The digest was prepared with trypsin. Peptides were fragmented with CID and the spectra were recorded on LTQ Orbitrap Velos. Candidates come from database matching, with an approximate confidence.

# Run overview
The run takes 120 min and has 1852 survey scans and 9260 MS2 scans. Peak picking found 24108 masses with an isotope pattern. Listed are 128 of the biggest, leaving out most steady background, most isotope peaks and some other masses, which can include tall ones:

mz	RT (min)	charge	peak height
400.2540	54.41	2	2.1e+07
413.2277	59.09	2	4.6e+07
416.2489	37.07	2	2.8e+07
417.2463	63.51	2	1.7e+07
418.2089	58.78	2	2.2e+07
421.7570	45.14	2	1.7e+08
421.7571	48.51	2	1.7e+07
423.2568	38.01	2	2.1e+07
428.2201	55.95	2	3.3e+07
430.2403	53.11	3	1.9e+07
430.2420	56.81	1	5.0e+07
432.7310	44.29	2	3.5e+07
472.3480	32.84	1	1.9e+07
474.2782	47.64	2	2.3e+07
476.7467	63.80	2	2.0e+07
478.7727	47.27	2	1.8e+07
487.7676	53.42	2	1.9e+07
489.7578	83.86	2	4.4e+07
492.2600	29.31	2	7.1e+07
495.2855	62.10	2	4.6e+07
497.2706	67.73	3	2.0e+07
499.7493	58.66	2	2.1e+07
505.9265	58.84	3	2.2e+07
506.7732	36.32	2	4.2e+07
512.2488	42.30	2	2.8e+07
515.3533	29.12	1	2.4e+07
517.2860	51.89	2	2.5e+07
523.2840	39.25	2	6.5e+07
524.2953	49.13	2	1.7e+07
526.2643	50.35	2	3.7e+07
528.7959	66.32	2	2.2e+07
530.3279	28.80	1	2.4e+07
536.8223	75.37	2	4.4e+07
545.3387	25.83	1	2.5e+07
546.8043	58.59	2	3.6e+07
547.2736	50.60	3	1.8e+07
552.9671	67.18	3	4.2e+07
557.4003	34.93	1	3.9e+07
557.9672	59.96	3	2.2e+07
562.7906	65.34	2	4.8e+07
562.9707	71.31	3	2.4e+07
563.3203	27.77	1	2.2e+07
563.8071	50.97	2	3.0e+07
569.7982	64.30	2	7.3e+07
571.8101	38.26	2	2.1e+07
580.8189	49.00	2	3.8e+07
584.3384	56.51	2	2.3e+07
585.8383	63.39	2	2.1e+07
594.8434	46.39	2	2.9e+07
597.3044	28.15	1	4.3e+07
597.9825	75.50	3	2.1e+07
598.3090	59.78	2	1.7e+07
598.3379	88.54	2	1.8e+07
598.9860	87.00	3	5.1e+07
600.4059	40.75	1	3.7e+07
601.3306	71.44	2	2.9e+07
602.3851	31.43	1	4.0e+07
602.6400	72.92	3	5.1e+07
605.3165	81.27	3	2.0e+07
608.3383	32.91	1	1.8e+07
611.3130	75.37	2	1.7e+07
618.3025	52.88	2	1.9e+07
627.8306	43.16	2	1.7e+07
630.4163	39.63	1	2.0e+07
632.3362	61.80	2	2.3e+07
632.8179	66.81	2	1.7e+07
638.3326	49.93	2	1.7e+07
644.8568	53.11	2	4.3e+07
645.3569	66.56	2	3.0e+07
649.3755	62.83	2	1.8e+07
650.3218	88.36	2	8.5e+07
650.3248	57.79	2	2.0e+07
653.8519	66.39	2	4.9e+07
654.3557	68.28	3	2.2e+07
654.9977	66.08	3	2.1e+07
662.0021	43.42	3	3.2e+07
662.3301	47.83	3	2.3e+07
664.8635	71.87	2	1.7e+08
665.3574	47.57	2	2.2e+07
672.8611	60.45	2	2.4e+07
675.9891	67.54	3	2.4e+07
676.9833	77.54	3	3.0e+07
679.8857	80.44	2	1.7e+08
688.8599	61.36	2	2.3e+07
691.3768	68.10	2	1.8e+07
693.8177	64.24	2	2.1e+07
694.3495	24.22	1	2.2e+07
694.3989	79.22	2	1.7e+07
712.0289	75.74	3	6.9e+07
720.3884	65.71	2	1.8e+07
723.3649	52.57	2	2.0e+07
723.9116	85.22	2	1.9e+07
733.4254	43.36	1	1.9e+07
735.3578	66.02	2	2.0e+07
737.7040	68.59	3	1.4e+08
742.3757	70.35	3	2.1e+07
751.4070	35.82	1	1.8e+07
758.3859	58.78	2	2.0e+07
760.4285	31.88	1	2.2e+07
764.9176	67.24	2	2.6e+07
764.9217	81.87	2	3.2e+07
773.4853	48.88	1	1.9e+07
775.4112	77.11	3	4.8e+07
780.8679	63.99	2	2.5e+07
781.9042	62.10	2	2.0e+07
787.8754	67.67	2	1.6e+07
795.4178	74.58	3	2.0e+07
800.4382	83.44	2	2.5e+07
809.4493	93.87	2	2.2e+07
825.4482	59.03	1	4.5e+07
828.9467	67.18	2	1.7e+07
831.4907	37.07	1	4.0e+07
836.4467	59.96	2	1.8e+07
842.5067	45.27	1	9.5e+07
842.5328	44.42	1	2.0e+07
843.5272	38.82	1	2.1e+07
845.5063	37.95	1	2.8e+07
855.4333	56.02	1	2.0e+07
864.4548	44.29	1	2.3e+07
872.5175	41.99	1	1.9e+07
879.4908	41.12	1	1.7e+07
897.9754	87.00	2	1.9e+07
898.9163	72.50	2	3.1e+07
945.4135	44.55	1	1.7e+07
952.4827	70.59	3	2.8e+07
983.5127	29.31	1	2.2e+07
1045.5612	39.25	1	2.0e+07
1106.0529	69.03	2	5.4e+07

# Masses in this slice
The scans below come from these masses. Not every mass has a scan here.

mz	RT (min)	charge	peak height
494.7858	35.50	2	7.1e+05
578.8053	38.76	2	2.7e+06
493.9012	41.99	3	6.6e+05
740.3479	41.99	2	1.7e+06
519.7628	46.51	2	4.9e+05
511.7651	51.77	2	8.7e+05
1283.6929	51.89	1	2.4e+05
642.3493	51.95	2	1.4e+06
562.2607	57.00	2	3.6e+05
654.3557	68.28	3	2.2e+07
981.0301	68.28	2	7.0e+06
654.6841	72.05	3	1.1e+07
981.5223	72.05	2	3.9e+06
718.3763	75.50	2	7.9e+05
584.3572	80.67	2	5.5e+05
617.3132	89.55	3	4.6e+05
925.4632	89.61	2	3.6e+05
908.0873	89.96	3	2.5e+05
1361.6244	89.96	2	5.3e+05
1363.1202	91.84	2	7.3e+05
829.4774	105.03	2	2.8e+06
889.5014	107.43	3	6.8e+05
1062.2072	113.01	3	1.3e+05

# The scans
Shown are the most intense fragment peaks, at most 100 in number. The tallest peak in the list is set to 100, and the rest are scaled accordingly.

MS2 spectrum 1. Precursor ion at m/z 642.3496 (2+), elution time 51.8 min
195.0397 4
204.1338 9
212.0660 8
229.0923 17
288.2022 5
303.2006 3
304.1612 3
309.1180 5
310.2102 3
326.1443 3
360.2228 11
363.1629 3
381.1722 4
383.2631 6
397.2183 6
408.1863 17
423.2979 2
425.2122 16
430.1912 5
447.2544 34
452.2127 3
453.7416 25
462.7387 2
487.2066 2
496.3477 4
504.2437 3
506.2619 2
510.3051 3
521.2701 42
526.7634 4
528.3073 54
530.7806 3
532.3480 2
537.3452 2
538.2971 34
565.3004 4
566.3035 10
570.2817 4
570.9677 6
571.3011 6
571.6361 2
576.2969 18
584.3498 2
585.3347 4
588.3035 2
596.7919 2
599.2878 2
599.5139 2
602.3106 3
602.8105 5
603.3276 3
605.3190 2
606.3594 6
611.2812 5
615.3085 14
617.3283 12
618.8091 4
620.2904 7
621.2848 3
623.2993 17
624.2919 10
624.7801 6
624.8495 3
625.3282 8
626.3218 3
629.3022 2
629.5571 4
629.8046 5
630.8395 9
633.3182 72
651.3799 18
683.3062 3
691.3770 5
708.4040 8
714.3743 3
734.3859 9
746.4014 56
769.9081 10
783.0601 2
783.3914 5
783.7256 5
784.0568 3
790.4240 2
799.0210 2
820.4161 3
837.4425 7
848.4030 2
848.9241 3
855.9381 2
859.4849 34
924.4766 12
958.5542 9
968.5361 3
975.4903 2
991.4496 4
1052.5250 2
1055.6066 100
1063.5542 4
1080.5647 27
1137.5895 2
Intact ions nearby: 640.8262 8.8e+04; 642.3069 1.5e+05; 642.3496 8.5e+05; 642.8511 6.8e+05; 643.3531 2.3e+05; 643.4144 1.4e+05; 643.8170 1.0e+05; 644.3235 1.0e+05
Putative peptide: NNPVLIGESGVGK
Chance of being right: 99%
Fragment ions:
- y2, 204.1338
- b2-NH3, 212.0660
- b2, 229.0923
- y3, 303.2006
- b3-NH3, 309.1180
- int. PVL, 310.2102
- b3, 326.1443
- y4, 360.2228
- int. VLIG, 383.2631
- a4, 397.2183
- b4-NH3, 408.1863
- int. PVLI, 423.2979
- b4, 425.2122
- y5, 447.2544
- a5, 510.3051
- b5-NH3, 521.2701
- y11++, 528.3073
- b5, 538.2971
- y6, 576.2969
- y7-H2O, 615.3085
- y7, 633.3182
- b6, 651.3799
- b7-NH3, 691.3770
- b7, 708.4040
- y8, 746.4014
- b8-NH3, 820.4161
- b8, 837.4425
- y9, 859.4849
- b9, 924.4766
- y10, 958.5542
- y11, 1055.6066
- b11, 1080.5647
- b12, 1137.5895

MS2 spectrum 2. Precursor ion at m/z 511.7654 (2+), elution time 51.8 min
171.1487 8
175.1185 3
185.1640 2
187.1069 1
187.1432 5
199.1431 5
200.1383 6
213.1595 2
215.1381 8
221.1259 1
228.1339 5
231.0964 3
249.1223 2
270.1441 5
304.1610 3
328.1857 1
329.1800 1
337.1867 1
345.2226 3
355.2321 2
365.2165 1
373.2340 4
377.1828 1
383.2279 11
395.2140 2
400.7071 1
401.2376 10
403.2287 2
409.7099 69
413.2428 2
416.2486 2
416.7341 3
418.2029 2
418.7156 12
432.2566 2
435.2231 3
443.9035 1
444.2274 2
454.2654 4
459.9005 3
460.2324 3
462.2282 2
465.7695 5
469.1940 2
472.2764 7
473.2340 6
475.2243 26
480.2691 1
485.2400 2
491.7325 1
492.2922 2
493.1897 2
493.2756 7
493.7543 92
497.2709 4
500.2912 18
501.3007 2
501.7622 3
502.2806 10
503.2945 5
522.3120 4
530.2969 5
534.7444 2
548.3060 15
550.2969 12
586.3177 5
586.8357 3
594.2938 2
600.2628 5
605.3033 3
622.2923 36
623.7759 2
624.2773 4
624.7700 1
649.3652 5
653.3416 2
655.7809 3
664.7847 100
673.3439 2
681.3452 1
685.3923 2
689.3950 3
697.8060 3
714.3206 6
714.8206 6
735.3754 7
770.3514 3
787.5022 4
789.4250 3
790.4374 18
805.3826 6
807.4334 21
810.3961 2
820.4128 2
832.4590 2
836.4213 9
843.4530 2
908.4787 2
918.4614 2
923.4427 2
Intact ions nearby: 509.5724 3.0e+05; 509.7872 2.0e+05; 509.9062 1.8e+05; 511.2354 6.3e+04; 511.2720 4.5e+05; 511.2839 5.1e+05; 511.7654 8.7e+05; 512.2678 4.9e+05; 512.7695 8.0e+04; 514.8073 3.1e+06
Putative peptide: VSTLFGNER
Chance of being right: 99%
Fragment ions:
- y1, 175.1185
- b2, 187.1069
- b3-H2O, 270.1441
- y2, 304.1610
- b4-H2O, 383.2279
- b4, 401.2376
- y7-H2O++, 409.7099
- y3, 418.2029
- y7++, 418.7156
- y8++, 462.2282
- y4, 475.2243
- b5-H2O, 530.2969
- b5, 548.3060
- y5, 622.2923
- y6, 735.3754
- y7, 836.4213

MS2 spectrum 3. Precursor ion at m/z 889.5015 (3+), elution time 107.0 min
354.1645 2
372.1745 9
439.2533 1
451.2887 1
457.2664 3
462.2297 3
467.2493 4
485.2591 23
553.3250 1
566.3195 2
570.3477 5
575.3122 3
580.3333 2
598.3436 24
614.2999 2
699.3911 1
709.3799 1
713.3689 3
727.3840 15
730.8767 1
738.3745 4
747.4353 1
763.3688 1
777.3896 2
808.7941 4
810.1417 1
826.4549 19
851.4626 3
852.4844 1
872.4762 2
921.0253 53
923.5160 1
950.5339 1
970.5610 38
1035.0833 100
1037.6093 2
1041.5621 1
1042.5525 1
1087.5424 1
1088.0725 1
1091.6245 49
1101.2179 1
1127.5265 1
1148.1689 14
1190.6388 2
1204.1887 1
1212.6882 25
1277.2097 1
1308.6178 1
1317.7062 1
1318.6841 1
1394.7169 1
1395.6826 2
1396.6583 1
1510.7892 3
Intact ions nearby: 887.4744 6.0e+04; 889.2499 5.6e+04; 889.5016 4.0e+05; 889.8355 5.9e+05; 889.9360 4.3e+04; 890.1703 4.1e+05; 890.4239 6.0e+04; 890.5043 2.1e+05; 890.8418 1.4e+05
Putative peptide: IEELIEVPVTILSTGVGREETLIR
Chance of being right: 90%
Fragment ions:
- b3-H2O, 354.1645
- b3, 372.1745
- int. IEVP, 439.2533
- a4, 457.2664
- b4-H2O, 467.2493
- b4, 485.2591
- a5, 570.3477
- b5-H2O, 580.3333
- b5, 598.3436
- a6, 699.3911
- b6-H2O, 709.3799
- b6, 727.3840
- y22+++, 808.7941
- b7, 826.4549
- y17++, 921.0253
- b8, 923.5160
- y18++, 970.5610
- y19++, 1035.0833
- y20++, 1091.6245
- y21++, 1148.1689
- y22++, 1212.6882
- y23++, 1277.2097
- y12, 1317.7062

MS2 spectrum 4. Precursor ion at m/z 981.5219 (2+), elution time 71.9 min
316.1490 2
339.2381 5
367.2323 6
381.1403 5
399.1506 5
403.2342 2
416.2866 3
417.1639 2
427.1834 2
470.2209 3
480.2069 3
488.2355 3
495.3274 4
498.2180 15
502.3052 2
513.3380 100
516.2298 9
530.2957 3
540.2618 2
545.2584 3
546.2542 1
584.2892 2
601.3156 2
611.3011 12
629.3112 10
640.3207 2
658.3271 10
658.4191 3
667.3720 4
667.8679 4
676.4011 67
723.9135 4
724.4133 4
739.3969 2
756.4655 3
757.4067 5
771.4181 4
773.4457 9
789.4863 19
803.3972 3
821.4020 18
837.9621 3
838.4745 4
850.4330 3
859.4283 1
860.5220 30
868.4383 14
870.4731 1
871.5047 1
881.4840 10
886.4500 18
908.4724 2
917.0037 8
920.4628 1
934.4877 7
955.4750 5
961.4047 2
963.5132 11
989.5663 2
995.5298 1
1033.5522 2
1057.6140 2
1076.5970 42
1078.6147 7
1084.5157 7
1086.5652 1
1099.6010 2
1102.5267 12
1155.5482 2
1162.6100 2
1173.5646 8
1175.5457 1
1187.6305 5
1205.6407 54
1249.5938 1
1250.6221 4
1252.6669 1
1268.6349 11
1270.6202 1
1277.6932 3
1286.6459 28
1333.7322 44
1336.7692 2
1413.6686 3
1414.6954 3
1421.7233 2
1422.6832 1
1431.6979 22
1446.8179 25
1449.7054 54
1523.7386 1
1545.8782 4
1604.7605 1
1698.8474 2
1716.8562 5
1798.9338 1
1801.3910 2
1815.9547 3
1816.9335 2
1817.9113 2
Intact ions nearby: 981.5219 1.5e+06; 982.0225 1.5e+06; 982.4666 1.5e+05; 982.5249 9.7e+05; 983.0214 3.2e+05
Putative peptide: EASQ[Deamidated]VIKESEALYPGIVK
Chance of being right: 99%
Fragment ions:
- int. SQ[Deamidated]V, 316.1490
- int. PGIV, 367.2323
- b4-H2O, 399.1506
- y4, 416.2866
- b4, 417.1639
- a5, 488.2355
- b5-H2O, 498.2180
- y5, 513.3380
- b5, 516.2298
- a6, 601.3156
- b6-H2O, 611.3011
- b6, 629.3112
- y12++, 667.3720
- y12++ isotope, 667.8679
- y6, 676.4011
- y13++, 723.9135
- y13++ isotope, 724.4133
- b7-H2O, 739.3969
- b7, 757.4067
- y14++, 773.4457
- y7, 789.4863
- y15++, 837.9621
- y8, 860.5220
- b8-H2O, 868.4383
- y16++, 881.4840
- b8, 886.4500
- b17++, 908.4724
- y17++, 917.0037
- b9-H2O, 955.4750
- y9, 989.5663
- y10, 1076.5970
- b10-H2O, 1084.5157
- b10, 1102.5267
- b11-H2O, 1155.5482
- b11, 1173.5646
- y11-H2O, 1187.6305
- y11, 1205.6407
- b12-H2O, 1268.6349
- b12, 1286.6459
- y12, 1333.7322
- a13, 1421.7233
- b13-H2O, 1431.6979
- y13, 1446.8179
- b13, 1449.7054
- y14, 1545.8782
- b16-H2O, 1698.8474
- b16, 1716.8562

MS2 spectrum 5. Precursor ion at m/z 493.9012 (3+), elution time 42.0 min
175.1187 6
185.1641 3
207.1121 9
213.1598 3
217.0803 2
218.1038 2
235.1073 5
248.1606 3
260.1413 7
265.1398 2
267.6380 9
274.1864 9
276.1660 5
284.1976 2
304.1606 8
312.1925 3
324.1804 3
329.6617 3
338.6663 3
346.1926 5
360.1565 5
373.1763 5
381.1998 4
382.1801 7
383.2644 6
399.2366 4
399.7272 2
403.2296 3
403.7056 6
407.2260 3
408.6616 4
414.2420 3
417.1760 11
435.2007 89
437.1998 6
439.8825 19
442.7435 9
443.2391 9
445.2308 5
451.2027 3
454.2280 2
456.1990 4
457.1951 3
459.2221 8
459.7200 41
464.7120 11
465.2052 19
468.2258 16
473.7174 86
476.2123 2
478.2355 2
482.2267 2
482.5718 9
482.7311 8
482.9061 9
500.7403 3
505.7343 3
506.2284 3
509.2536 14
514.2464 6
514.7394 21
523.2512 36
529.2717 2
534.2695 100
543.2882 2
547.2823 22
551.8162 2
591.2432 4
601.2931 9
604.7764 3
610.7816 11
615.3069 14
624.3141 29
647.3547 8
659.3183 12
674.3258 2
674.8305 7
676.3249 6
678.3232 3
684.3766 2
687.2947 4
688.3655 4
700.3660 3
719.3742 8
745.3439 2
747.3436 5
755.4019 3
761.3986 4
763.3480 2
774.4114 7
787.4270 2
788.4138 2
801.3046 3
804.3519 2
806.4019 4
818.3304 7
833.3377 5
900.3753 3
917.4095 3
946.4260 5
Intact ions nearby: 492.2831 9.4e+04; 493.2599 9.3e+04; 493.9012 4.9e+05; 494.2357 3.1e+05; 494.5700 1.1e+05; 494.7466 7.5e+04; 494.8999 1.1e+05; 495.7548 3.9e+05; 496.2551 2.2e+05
Putative peptide: MKSEDQNLVMER
Chance of being right: 99%
Fragment ions:
- y1, 175.1187
- int. LV-CO, 185.1641
- int. LV, 213.1598
- int. SE, 217.0803
- y3++, 218.1038
- b2, 260.1413
- y4++, 267.6380
- y2, 304.1606
- y5++, 324.1804
- b6++, 360.1565
- y6++, 381.1998
- b7-NH3++, 408.6616
- b7++, 417.1760
- y3, 435.2007
- y7++, 445.2308
- b8-H2O++, 464.7120
- b8-NH3++, 465.2052
- b8++, 473.7174
- b4, 476.2123
- b9-H2O++, 514.2464
- b9-NH3++, 514.7394
- b9++, 523.2512
- y4, 534.2695
- b5, 591.2432
- y10++, 610.7816
- y5, 647.3547
- y11++, 674.8305
- y6, 761.3986
- b7, 833.3377
- b8, 946.4260

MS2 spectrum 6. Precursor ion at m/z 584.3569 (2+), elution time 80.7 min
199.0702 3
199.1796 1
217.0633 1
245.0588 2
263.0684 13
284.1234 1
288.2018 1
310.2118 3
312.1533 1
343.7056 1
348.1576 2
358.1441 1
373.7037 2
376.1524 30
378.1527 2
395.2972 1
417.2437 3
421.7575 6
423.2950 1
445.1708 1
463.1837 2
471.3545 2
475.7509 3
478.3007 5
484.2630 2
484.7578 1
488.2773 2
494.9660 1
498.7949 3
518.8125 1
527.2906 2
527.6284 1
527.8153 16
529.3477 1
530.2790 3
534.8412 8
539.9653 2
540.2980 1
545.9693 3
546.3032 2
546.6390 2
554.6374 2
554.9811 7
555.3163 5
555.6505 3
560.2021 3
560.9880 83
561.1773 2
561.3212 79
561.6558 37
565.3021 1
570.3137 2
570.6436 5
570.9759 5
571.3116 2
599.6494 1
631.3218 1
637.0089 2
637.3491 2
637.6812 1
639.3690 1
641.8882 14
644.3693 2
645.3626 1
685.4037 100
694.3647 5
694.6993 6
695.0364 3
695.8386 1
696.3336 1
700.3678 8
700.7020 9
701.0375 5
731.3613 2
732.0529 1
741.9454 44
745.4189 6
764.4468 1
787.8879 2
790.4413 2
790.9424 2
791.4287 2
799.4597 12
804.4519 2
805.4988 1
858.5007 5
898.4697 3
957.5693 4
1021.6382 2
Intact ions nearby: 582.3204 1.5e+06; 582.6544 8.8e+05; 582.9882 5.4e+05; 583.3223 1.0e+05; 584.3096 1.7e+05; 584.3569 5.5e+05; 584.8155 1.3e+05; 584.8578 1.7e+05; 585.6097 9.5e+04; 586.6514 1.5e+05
Putative peptide: IPVLTN[Deamidated]LIQR
Chance of being right: 55%
Other contenders: IPVLTNLIQ[Deamidated]R [15%]; another sequence or form [30%]
Fragment ions, assuming the first:
- b3, 310.2118
- a4, 395.2972
- b4, 423.2950
- y9-H2O++, 518.8125
- y9++, 527.8153
- y4, 529.3477
- b6, 639.3690
- y5, 644.3693
- y6, 745.4189
- y7, 858.5007
- y8, 957.5693

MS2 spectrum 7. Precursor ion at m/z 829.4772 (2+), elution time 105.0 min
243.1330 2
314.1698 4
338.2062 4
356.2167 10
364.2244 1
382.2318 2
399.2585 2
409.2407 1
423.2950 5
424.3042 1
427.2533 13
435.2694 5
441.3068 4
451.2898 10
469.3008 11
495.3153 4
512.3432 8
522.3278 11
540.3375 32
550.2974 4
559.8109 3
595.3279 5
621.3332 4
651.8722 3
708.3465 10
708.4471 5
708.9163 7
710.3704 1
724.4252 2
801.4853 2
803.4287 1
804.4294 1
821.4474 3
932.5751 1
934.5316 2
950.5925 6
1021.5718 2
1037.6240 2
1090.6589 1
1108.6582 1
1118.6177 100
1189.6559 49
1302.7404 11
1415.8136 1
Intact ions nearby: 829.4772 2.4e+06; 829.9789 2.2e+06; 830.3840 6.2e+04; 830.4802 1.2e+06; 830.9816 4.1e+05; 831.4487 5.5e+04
Putative peptide: ELLIAPSILSADFLR
Chance of being right: 99%
Fragment ions:
- b2, 243.1330
- b3-H2O, 338.2062
- b3, 356.2167
- y3, 435.2694
- a4, 441.3068
- b4-H2O, 451.2898
- b4, 469.3008
- a5, 512.3432
- b5-H2O, 522.3278
- b5, 540.3375
- y4, 550.2974
- y10++, 559.8109
- y11++, 595.3279
- y5, 621.3332
- y12++, 651.8722
- b7, 724.4252
- y7-NH3, 804.4294
- y7, 821.4474
- b9-H2O, 932.5751
- y8, 934.5316
- b9, 950.5925
- y9, 1021.5718
- b10, 1037.6240
- b11, 1108.6582
- y10, 1118.6177
- y11, 1189.6559
- y12, 1302.7404
- y13, 1415.8136

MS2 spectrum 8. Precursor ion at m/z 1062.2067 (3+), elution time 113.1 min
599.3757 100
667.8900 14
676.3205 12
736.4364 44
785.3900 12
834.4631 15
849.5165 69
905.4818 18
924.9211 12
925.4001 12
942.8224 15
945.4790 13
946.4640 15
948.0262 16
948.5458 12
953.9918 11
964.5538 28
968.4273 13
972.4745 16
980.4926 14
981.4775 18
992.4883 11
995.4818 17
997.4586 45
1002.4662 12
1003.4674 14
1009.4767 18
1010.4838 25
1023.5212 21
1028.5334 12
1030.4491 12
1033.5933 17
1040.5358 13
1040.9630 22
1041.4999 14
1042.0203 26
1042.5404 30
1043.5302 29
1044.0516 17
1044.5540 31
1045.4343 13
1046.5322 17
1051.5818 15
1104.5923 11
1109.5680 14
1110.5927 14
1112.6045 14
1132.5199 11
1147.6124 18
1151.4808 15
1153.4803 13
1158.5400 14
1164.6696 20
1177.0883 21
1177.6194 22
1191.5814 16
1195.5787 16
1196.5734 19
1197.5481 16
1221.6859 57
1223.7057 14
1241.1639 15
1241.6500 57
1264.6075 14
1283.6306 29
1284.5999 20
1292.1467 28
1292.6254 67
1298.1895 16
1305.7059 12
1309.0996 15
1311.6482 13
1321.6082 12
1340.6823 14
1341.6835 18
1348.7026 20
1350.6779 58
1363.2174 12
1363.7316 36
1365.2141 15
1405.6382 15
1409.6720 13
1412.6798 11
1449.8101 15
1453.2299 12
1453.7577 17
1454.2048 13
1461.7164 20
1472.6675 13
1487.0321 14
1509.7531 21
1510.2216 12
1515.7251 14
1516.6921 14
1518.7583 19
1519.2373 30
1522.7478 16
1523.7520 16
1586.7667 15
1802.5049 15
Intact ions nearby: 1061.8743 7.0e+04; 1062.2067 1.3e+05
Putative peptide: unassigned

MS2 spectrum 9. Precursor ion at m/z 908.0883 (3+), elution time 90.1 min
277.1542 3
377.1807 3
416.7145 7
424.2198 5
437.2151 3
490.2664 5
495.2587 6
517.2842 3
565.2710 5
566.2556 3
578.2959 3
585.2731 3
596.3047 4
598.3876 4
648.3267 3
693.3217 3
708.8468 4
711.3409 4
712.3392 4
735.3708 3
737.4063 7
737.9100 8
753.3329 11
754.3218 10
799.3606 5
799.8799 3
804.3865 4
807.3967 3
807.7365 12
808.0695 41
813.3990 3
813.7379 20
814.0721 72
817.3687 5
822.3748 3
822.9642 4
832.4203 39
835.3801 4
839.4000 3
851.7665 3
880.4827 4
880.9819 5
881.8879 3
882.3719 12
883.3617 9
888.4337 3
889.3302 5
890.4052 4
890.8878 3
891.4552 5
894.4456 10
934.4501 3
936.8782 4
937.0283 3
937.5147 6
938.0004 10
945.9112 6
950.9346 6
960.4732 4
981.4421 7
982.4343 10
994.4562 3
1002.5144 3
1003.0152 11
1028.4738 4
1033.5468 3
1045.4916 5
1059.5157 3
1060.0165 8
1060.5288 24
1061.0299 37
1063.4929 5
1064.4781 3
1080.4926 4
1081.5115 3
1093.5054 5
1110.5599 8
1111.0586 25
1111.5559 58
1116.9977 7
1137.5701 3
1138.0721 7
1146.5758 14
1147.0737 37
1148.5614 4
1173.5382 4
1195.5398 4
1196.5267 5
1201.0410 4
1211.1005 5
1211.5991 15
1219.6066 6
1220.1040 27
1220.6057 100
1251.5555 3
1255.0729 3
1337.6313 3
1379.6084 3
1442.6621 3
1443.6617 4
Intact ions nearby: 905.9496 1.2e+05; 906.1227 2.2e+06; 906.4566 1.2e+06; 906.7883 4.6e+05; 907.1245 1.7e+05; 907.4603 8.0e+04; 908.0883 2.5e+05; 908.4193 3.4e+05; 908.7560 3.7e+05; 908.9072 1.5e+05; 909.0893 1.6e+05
Putative peptide: NVYIGTSSPWTMYDFQPGTAEVMK
Chance of being right: 90%
Fragment ions:
- b3, 377.1807
- y8++, 416.7145
- b4, 490.2664
- b6, 648.3267
- y12++, 693.3217
- b7, 735.3708
- b8-H2O, 804.3865
- y8, 832.4203
- y16++, 950.9346
- y9, 960.4732
- y17++, 994.4562
- y20++, 1116.9977
- y21++, 1173.5382
- y22++, 1255.0729
- b12, 1337.6313

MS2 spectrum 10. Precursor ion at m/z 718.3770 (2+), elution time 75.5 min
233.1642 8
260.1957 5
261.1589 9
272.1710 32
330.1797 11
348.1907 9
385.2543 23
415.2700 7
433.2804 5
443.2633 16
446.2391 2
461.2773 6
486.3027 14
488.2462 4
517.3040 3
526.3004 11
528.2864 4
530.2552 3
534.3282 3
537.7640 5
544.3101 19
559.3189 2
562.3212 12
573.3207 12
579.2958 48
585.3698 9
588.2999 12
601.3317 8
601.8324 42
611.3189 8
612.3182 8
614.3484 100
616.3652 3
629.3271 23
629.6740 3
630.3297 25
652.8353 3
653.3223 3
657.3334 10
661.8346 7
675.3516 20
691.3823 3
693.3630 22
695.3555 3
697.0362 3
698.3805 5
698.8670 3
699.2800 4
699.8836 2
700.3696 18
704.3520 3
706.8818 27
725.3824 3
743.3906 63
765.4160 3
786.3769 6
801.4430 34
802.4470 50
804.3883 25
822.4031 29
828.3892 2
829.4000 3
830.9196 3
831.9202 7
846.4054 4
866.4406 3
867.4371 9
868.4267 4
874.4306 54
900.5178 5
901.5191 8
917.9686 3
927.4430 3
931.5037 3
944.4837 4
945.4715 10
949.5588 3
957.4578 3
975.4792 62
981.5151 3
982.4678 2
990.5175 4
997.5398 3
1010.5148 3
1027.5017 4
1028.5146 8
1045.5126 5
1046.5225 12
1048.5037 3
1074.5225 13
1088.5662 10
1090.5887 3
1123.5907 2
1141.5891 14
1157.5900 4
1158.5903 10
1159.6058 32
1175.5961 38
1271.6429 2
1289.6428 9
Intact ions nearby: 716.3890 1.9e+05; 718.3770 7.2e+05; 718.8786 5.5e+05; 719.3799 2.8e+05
Putative peptide: IFSLTMEPEQLK
Chance of being right: 99%
Fragment ions:
- a2, 233.1642
- y2, 260.1957
- b2, 261.1589
- b3-H2O, 330.1797
- b3, 348.1907
- a4, 433.2804
- b4-H2O, 443.2633
- b4, 461.2773
- y8++, 488.2462
- a5, 534.3282
- b5-H2O, 544.3101
- b5, 562.3212
- y10-H2O++, 579.2958
- y10++, 588.2999
- y5, 614.3484
- y11-H2O++, 652.8353
- y11-NH3++, 653.3223
- y11++, 661.8346
- b6-H2O, 675.3516
- b6, 693.3630
- y6-H2O, 725.3824
- y6, 743.3906
- b7-H2O, 804.3883
- b7, 822.4031
- y7, 874.4306
- y8, 975.4792
- b9, 1048.5037
- y9, 1088.5662
- y10-H2O, 1157.5900
- y10, 1175.5961
- b11, 1289.6428

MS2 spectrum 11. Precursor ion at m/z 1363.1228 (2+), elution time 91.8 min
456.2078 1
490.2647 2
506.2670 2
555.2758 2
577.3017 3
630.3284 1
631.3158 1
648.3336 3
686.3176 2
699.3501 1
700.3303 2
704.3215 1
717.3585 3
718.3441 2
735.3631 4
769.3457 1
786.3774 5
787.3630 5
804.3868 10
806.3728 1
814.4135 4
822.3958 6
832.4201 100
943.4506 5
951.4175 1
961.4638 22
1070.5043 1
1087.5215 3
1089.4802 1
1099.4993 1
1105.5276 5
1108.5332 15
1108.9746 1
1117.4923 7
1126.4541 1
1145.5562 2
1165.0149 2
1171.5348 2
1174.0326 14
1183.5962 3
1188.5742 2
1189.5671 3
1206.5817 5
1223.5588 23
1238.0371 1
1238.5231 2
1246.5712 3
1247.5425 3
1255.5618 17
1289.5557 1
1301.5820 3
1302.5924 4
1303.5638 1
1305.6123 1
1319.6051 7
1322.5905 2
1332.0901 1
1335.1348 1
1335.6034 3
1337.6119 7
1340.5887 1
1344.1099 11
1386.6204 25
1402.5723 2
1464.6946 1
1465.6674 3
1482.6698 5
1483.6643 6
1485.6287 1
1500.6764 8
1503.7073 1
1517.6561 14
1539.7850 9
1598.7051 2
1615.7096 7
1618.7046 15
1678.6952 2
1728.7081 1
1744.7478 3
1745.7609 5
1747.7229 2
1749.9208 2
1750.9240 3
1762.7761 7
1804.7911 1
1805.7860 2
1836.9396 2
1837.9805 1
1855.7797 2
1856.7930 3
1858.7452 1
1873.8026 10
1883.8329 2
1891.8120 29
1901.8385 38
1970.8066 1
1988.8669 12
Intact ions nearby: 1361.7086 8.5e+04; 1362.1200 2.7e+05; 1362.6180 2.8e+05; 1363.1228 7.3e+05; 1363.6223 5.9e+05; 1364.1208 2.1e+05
Putative peptide: NVYIGTSSPWTMYDFQ[Deamidated]PGTAEVMK via the M+2 peak
Chance of being right: 90%
Fragment ions:
- int. PGTAE, 456.2078
- b4, 490.2647
- y4, 506.2670
- int. PGTAEV, 555.2758
- y5, 577.3017
- b6-H2O, 630.3284
- b6, 648.3336
- b7-H2O, 717.3585
- b7-NH3, 718.3441
- b7, 735.3631
- b8-H2O, 804.3868
- y8-H2O, 814.4135
- b8, 822.3958
- y8, 832.4201
- y9-H2O, 943.4506
- y16++, 951.4175
- y9, 961.4638
- b10-H2O, 1087.5215
- b10, 1105.5276
- y10, 1108.5332
- y20-NH3++, 1108.9746
- y20++, 1117.4923
- y21-H2O++, 1165.0149
- y21++, 1174.0326
- b11-H2O, 1188.5742
- b11-H2O isotope, 1189.5671
- b11, 1206.5817
- y11, 1223.5588
- y22++, 1255.5618
- b12-H2O, 1319.6051
- b12, 1337.6119
- y12, 1386.6204
- b13-H2O, 1482.6698
- b13-NH3, 1483.6643
- b13, 1500.6764
- y13, 1517.6561
- b14, 1615.7096
- y14, 1618.7046
- b15-H2O, 1744.7478
- b15-NH3, 1745.7609
- b15, 1762.7761
- y15, 1804.7911
- y15 isotope, 1805.7860
- b16-H2O, 1873.8026
- y16-H2O, 1883.8329
- b16, 1891.8120
- y16, 1901.8385
- b17, 1988.8669

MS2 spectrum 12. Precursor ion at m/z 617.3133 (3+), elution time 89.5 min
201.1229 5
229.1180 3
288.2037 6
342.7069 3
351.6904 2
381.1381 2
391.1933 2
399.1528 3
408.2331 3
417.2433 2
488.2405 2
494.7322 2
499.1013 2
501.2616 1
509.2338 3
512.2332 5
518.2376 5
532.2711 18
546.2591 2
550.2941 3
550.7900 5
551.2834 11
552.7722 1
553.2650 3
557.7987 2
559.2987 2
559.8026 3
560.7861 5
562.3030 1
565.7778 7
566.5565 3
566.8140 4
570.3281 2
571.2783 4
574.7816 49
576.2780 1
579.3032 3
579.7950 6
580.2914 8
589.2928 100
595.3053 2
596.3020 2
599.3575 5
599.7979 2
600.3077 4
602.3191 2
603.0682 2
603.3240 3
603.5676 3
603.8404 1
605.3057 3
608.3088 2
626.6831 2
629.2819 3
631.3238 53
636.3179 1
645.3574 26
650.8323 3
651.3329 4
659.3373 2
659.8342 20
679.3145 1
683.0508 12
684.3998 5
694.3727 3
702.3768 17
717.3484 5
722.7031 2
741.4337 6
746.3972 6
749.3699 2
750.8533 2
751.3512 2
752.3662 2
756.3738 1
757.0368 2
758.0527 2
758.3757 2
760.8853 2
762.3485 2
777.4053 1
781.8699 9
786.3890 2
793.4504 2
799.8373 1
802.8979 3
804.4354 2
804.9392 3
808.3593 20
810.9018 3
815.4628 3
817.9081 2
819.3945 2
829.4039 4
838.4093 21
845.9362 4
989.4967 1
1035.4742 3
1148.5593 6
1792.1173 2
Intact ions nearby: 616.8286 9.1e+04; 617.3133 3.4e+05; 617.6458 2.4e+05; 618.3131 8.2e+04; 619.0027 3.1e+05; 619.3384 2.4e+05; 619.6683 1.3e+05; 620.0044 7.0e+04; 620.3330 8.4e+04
Putative peptide: DRFLESASELLGDEIR
Chance of being right: 99%
Fragment ions:
- y2, 288.2037
- y6++, 351.6904
- y7++, 408.2331
- y3, 417.2433
- b9-H2O++, 509.2338
- b9++, 518.2376
- y4, 532.2711
- b10-H2O++, 565.7778
- y5-H2O, 571.2783
- b10++, 574.7816
- y5, 589.2928
- y11++, 595.3053
- b11++, 631.3238
- b12-H2O++, 650.8323
- b12-H2O++ isotope, 651.3329
- b12++, 659.8342
- y6, 702.3768
- b13++, 717.3484
- b14++, 781.8699
- y7, 815.4628
- b7, 819.3945
- b15-H2O++, 829.4039
- b15++, 838.4093
- b9, 1035.4742
- b10, 1148.5593

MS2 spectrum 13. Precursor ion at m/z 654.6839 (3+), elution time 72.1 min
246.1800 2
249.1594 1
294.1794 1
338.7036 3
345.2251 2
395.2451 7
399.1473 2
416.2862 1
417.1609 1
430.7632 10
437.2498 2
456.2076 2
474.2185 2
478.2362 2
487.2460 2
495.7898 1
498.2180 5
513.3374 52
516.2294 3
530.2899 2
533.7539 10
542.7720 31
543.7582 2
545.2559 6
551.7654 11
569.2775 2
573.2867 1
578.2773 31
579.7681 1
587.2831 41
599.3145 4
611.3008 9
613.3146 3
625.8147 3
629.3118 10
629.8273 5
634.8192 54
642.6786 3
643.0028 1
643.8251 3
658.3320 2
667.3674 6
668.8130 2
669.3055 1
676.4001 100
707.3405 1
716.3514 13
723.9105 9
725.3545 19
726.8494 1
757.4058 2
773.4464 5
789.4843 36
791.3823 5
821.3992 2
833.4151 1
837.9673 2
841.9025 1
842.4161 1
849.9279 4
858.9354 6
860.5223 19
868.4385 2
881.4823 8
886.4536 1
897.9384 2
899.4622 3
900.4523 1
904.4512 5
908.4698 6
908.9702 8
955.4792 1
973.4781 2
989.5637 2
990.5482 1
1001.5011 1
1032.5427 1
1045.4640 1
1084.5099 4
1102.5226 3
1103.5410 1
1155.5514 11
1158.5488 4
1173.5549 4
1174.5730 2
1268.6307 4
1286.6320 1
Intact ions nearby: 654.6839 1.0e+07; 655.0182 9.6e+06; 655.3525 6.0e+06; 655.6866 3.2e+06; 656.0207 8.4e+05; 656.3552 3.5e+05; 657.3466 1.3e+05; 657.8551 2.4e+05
The same neutral mass as scan 4, at another charge and at about the same time. The peaks in common include scan 4's y7, y8, y9, y12++, y13++, y14++, y15++ and y16++.
Putative peptide: EASQ[Deamidated]VIKESEALYPGIVK
Chance of being right: 99%
Fragment ions:
- y2, 246.1800
- y6++, 338.7036
- y7++, 395.2451
- b4-H2O, 399.1473
- y4, 416.2862
- b4, 417.1609
- y8++, 430.7632
- int. KESE, 474.2185
- b9-H2O++, 478.2362
- b9++, 487.2460
- b5-H2O, 498.2180
- y5, 513.3374
- b5, 516.2294
- y10-NH3++, 530.2899
- b10++, 551.7654
- b11-H2O++, 578.2773
- b11++, 587.2831
- b6-H2O, 611.3008
- b6, 629.3118
- b12-H2O++, 634.8192
- b12++, 643.8251
- y12++, 667.3674
- y6, 676.4001
- b13-H2O++, 716.3514
- y13++, 723.9105
- b13++, 725.3545
- b7, 757.4058
- y14++, 773.4464
- y7, 789.4843
- y15++, 837.9673
- b16-H2O++, 849.9279
- b16++, 858.9354
- y8, 860.5223
- b8-H2O, 868.4385
- y16++, 881.4823
- b8, 886.4536
- b17-H2O++, 899.4622
- b17++, 908.4698
- b17++ isotope, 908.9702
- b9, 973.4781
- y9, 989.5637
- b10-H2O, 1084.5099
- b10, 1102.5226
- b11-H2O, 1155.5514
- b11, 1173.5549
- b12-H2O, 1268.6307
- b12, 1286.6320

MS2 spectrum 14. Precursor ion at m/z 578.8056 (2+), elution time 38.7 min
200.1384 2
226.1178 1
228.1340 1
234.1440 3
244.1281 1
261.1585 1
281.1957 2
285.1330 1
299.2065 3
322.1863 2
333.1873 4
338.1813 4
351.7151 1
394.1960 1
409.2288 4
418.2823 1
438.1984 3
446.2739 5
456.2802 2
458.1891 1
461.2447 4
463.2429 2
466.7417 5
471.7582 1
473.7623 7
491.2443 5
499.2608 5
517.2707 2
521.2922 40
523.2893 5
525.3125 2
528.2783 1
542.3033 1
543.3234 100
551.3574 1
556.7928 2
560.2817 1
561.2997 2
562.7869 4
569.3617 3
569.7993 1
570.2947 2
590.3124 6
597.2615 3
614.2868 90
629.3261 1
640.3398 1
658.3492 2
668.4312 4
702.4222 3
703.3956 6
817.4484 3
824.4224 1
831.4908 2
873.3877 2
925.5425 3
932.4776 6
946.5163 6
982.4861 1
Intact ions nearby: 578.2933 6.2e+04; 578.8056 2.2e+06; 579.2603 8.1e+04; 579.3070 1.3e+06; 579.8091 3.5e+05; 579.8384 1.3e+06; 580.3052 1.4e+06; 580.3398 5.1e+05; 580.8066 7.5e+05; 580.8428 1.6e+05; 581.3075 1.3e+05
Putative peptide: DVQRDPLTGR
Chance of being right: 99%
Fragment ions:
- int. VQ-CO, 200.1384
- int. VQ, 228.1340
- y3, 333.1873
- y4, 446.2739
- b8++, 463.2429
- y8++, 471.7582
- b4, 499.2608
- y9++, 521.2922
- y5-H2O, 525.3125
- y5, 543.3234
- precursor-H2O++, 569.7993
- precursor-NH3++, 570.2947
- b5-NH3, 597.2615
- b5, 614.2868
- y6-H2O, 640.3398
- y6, 658.3492
- b7, 824.4224
- b9, 982.4861

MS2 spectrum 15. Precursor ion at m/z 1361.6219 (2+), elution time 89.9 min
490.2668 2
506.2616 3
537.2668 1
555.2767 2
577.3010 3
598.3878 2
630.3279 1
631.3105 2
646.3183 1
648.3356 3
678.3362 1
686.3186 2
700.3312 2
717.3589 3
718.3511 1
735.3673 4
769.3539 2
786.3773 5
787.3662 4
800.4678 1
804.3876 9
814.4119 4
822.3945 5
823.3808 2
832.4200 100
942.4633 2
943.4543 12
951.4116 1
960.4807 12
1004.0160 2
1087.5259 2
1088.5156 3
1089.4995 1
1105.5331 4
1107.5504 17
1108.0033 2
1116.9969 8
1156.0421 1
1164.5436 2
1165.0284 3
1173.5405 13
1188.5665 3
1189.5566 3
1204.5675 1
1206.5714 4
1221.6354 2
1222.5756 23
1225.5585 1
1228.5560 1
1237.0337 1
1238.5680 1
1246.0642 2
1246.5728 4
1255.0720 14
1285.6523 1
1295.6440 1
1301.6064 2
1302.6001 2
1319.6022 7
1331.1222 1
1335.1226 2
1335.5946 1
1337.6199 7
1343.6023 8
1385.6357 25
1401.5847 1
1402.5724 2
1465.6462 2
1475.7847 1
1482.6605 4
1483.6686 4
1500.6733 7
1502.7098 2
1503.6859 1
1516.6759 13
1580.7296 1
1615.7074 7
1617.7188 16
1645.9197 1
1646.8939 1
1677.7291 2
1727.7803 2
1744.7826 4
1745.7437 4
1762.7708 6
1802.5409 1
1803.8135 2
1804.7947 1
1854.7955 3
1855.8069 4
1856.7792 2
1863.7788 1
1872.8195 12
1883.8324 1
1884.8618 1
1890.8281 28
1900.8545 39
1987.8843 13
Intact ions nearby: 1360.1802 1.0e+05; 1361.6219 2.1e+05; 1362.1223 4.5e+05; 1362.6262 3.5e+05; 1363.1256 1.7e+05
Same neutral mass as scan 9, in a different charge state and at about the same time. Shared peaks include scan 9's b6, b7, b12, y8, y9, y20++, y21++ and y22++.
Putative peptide: NVYIGTSSPWTMYDFQPGTAEVMK
Chance of being right: 99%
Fragment ions:
- b4, 490.2668
- y4, 506.2616
- int. PGTAEV, 555.2767
- y5, 577.3010
- b6-H2O, 630.3279
- b6-NH3, 631.3105
- b6, 648.3356
- b7-H2O, 717.3589
- b7, 735.3673
- b8-H2O, 804.3876
- y8-H2O, 814.4119
- b8, 822.3945
- y8, 832.4200
- y9-H2O, 942.4633
- y9-NH3, 943.4543
- y9, 960.4807
- b10-H2O, 1087.5259
- b10-NH3, 1088.5156
- b10, 1105.5331
- y10, 1107.5504
- y20-H2O++, 1108.0033
- y20++, 1116.9969
- y21-H2O++, 1164.5436
- y21-NH3++, 1165.0284
- y21++, 1173.5405
- b11-H2O, 1188.5665
- b11-NH3, 1189.5566
- y11-H2O, 1204.5675
- b11, 1206.5714
- y11, 1222.5756
- y22-H2O++, 1246.0642
- y22-NH3++, 1246.5728
- y22++, 1255.0720
- b12-H2O, 1319.6022
- b12, 1337.6199
- y12, 1385.6357
- b13-H2O, 1482.6605
- b13-NH3, 1483.6686
- b13, 1500.6733
- y13, 1516.6759
- b14, 1615.7074
- y14, 1617.7188
- b15-H2O, 1744.7826
- b15-NH3, 1745.7437
- b15, 1762.7708
- y15, 1803.8135
- b16-H2O, 1872.8195
- y16-NH3, 1883.8324
- b16, 1890.8281
- y16, 1900.8545
- b17, 1987.8843

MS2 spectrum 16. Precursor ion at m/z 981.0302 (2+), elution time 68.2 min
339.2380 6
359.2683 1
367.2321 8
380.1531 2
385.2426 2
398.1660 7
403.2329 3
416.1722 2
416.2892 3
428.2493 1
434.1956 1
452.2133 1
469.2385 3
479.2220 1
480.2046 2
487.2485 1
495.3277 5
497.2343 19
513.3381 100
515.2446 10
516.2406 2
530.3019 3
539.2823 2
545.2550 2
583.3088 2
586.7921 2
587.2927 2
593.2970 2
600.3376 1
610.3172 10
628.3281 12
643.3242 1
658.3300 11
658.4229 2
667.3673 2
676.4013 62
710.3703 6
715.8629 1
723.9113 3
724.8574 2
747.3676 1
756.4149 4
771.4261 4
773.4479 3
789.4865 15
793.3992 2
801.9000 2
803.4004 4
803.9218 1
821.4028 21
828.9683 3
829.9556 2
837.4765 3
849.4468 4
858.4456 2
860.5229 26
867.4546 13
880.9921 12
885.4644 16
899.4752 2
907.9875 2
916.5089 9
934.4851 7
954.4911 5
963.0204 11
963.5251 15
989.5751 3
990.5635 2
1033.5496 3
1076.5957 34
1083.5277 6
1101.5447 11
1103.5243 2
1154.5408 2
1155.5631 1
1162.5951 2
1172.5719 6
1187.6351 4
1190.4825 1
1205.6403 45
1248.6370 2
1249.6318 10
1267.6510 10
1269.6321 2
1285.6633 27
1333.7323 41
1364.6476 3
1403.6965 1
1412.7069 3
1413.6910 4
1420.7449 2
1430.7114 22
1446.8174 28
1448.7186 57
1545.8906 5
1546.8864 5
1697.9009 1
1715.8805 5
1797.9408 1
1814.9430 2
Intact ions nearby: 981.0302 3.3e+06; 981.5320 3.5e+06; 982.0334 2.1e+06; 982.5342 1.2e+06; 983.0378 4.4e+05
Compared with scan 4, the neutral mass is about 0.98 Da lighter. The peaks in common include that scan's y10, y11, y12, y12++, y13, y13++, y14 and y14++. Shifted by that mass: scan 4's b4 to 416.1722, b5 to 515.2446, b6 to 628.3281, b7 to 756.4149, b8 to 885.4644.
Putative peptide: EASQVIKESEALYPGIVK
Chance of being right: 99%
Fragment ions:
- y3, 359.2683
- int. PGIV, 367.2321
- b4-H2O, 398.1660
- b4, 416.1722
- y4, 416.2892
- int. SQVI, 428.2493
- a5, 487.2485
- b5-H2O, 497.2343
- y5, 513.3381
- b5, 515.2446
- b11++, 586.7921
- b11++ isotope, 587.2927
- a6, 600.3376
- b6-H2O, 610.3172
- b6, 628.3281
- b12++, 643.3242
- y12++, 667.3673
- y6, 676.4013
- b13-H2O++, 715.8629
- y13++, 723.9113
- b13++, 724.8574
- b7, 756.4149
- y14++, 773.4479
- y7, 789.4865
- b15-NH3++, 793.3992
- b15++, 801.9000
- y15-NH3++, 828.9683
- y15++, 837.4765
- b16-H2O++, 849.4468
- b16++, 858.4456
- y8, 860.5229
- b8-H2O, 867.4546
- y16++, 880.9921
- b8, 885.4644
- b17-NH3++, 899.4752
- b17++, 907.9875
- y17++, 916.5089
- b9-H2O, 954.4911
- y9, 989.5751
- y10, 1076.5957
- b10-H2O, 1083.5277
- b10, 1101.5447
- b11-NH3, 1155.5631
- b11, 1172.5719
- y11-H2O, 1187.6351
- y11, 1205.6403
- b12-H2O, 1267.6510
- b12, 1285.6633
- y12, 1333.7323
- b13-H2O, 1430.7114
- y13, 1446.8174
- b13, 1448.7186
- y14, 1545.8906
- y14 isotope, 1546.8864
- b16, 1715.8805
- b17-NH3, 1797.9408
- b17, 1814.9430

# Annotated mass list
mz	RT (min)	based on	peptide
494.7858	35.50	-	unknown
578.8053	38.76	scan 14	DVQRDPLTGR
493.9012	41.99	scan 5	MKSEDQNLVMER
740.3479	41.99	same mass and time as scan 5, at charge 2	MKSEDQNLVMER
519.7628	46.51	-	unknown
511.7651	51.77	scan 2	VSTLFGNER
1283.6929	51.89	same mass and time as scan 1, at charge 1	NNPVLIGESGVGK
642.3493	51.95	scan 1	NNPVLIGESGVGK
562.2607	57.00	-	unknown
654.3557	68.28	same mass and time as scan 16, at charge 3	EASQVIKESEALYPGIVK
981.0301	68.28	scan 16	EASQVIKESEALYPGIVK
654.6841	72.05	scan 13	EASQ[Deamidated]VIKESEALYPGIVK
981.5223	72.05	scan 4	EASQ[Deamidated]VIKESEALYPGIVK
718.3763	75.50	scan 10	IFSLTMEPEQLK
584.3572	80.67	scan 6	IPVLTN[Deamidated]LIQR (uncertain)
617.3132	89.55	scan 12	DRFLESASELLGDEIR
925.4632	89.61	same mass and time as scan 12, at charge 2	DRFLESASELLGDEIR
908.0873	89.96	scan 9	NVYIGTSSPWTMYDFQPGTAEVMK
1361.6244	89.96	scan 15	NVYIGTSSPWTMYDFQPGTAEVMK
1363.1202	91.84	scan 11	NVYIGTSSPWTMYDFQ[Deamidated]PGTAEVMK via the M+2 peak
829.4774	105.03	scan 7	ELLIAPSILSADFLR
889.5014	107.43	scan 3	IEELIEVPVTILSTGVGREETLIR
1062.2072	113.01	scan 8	unknown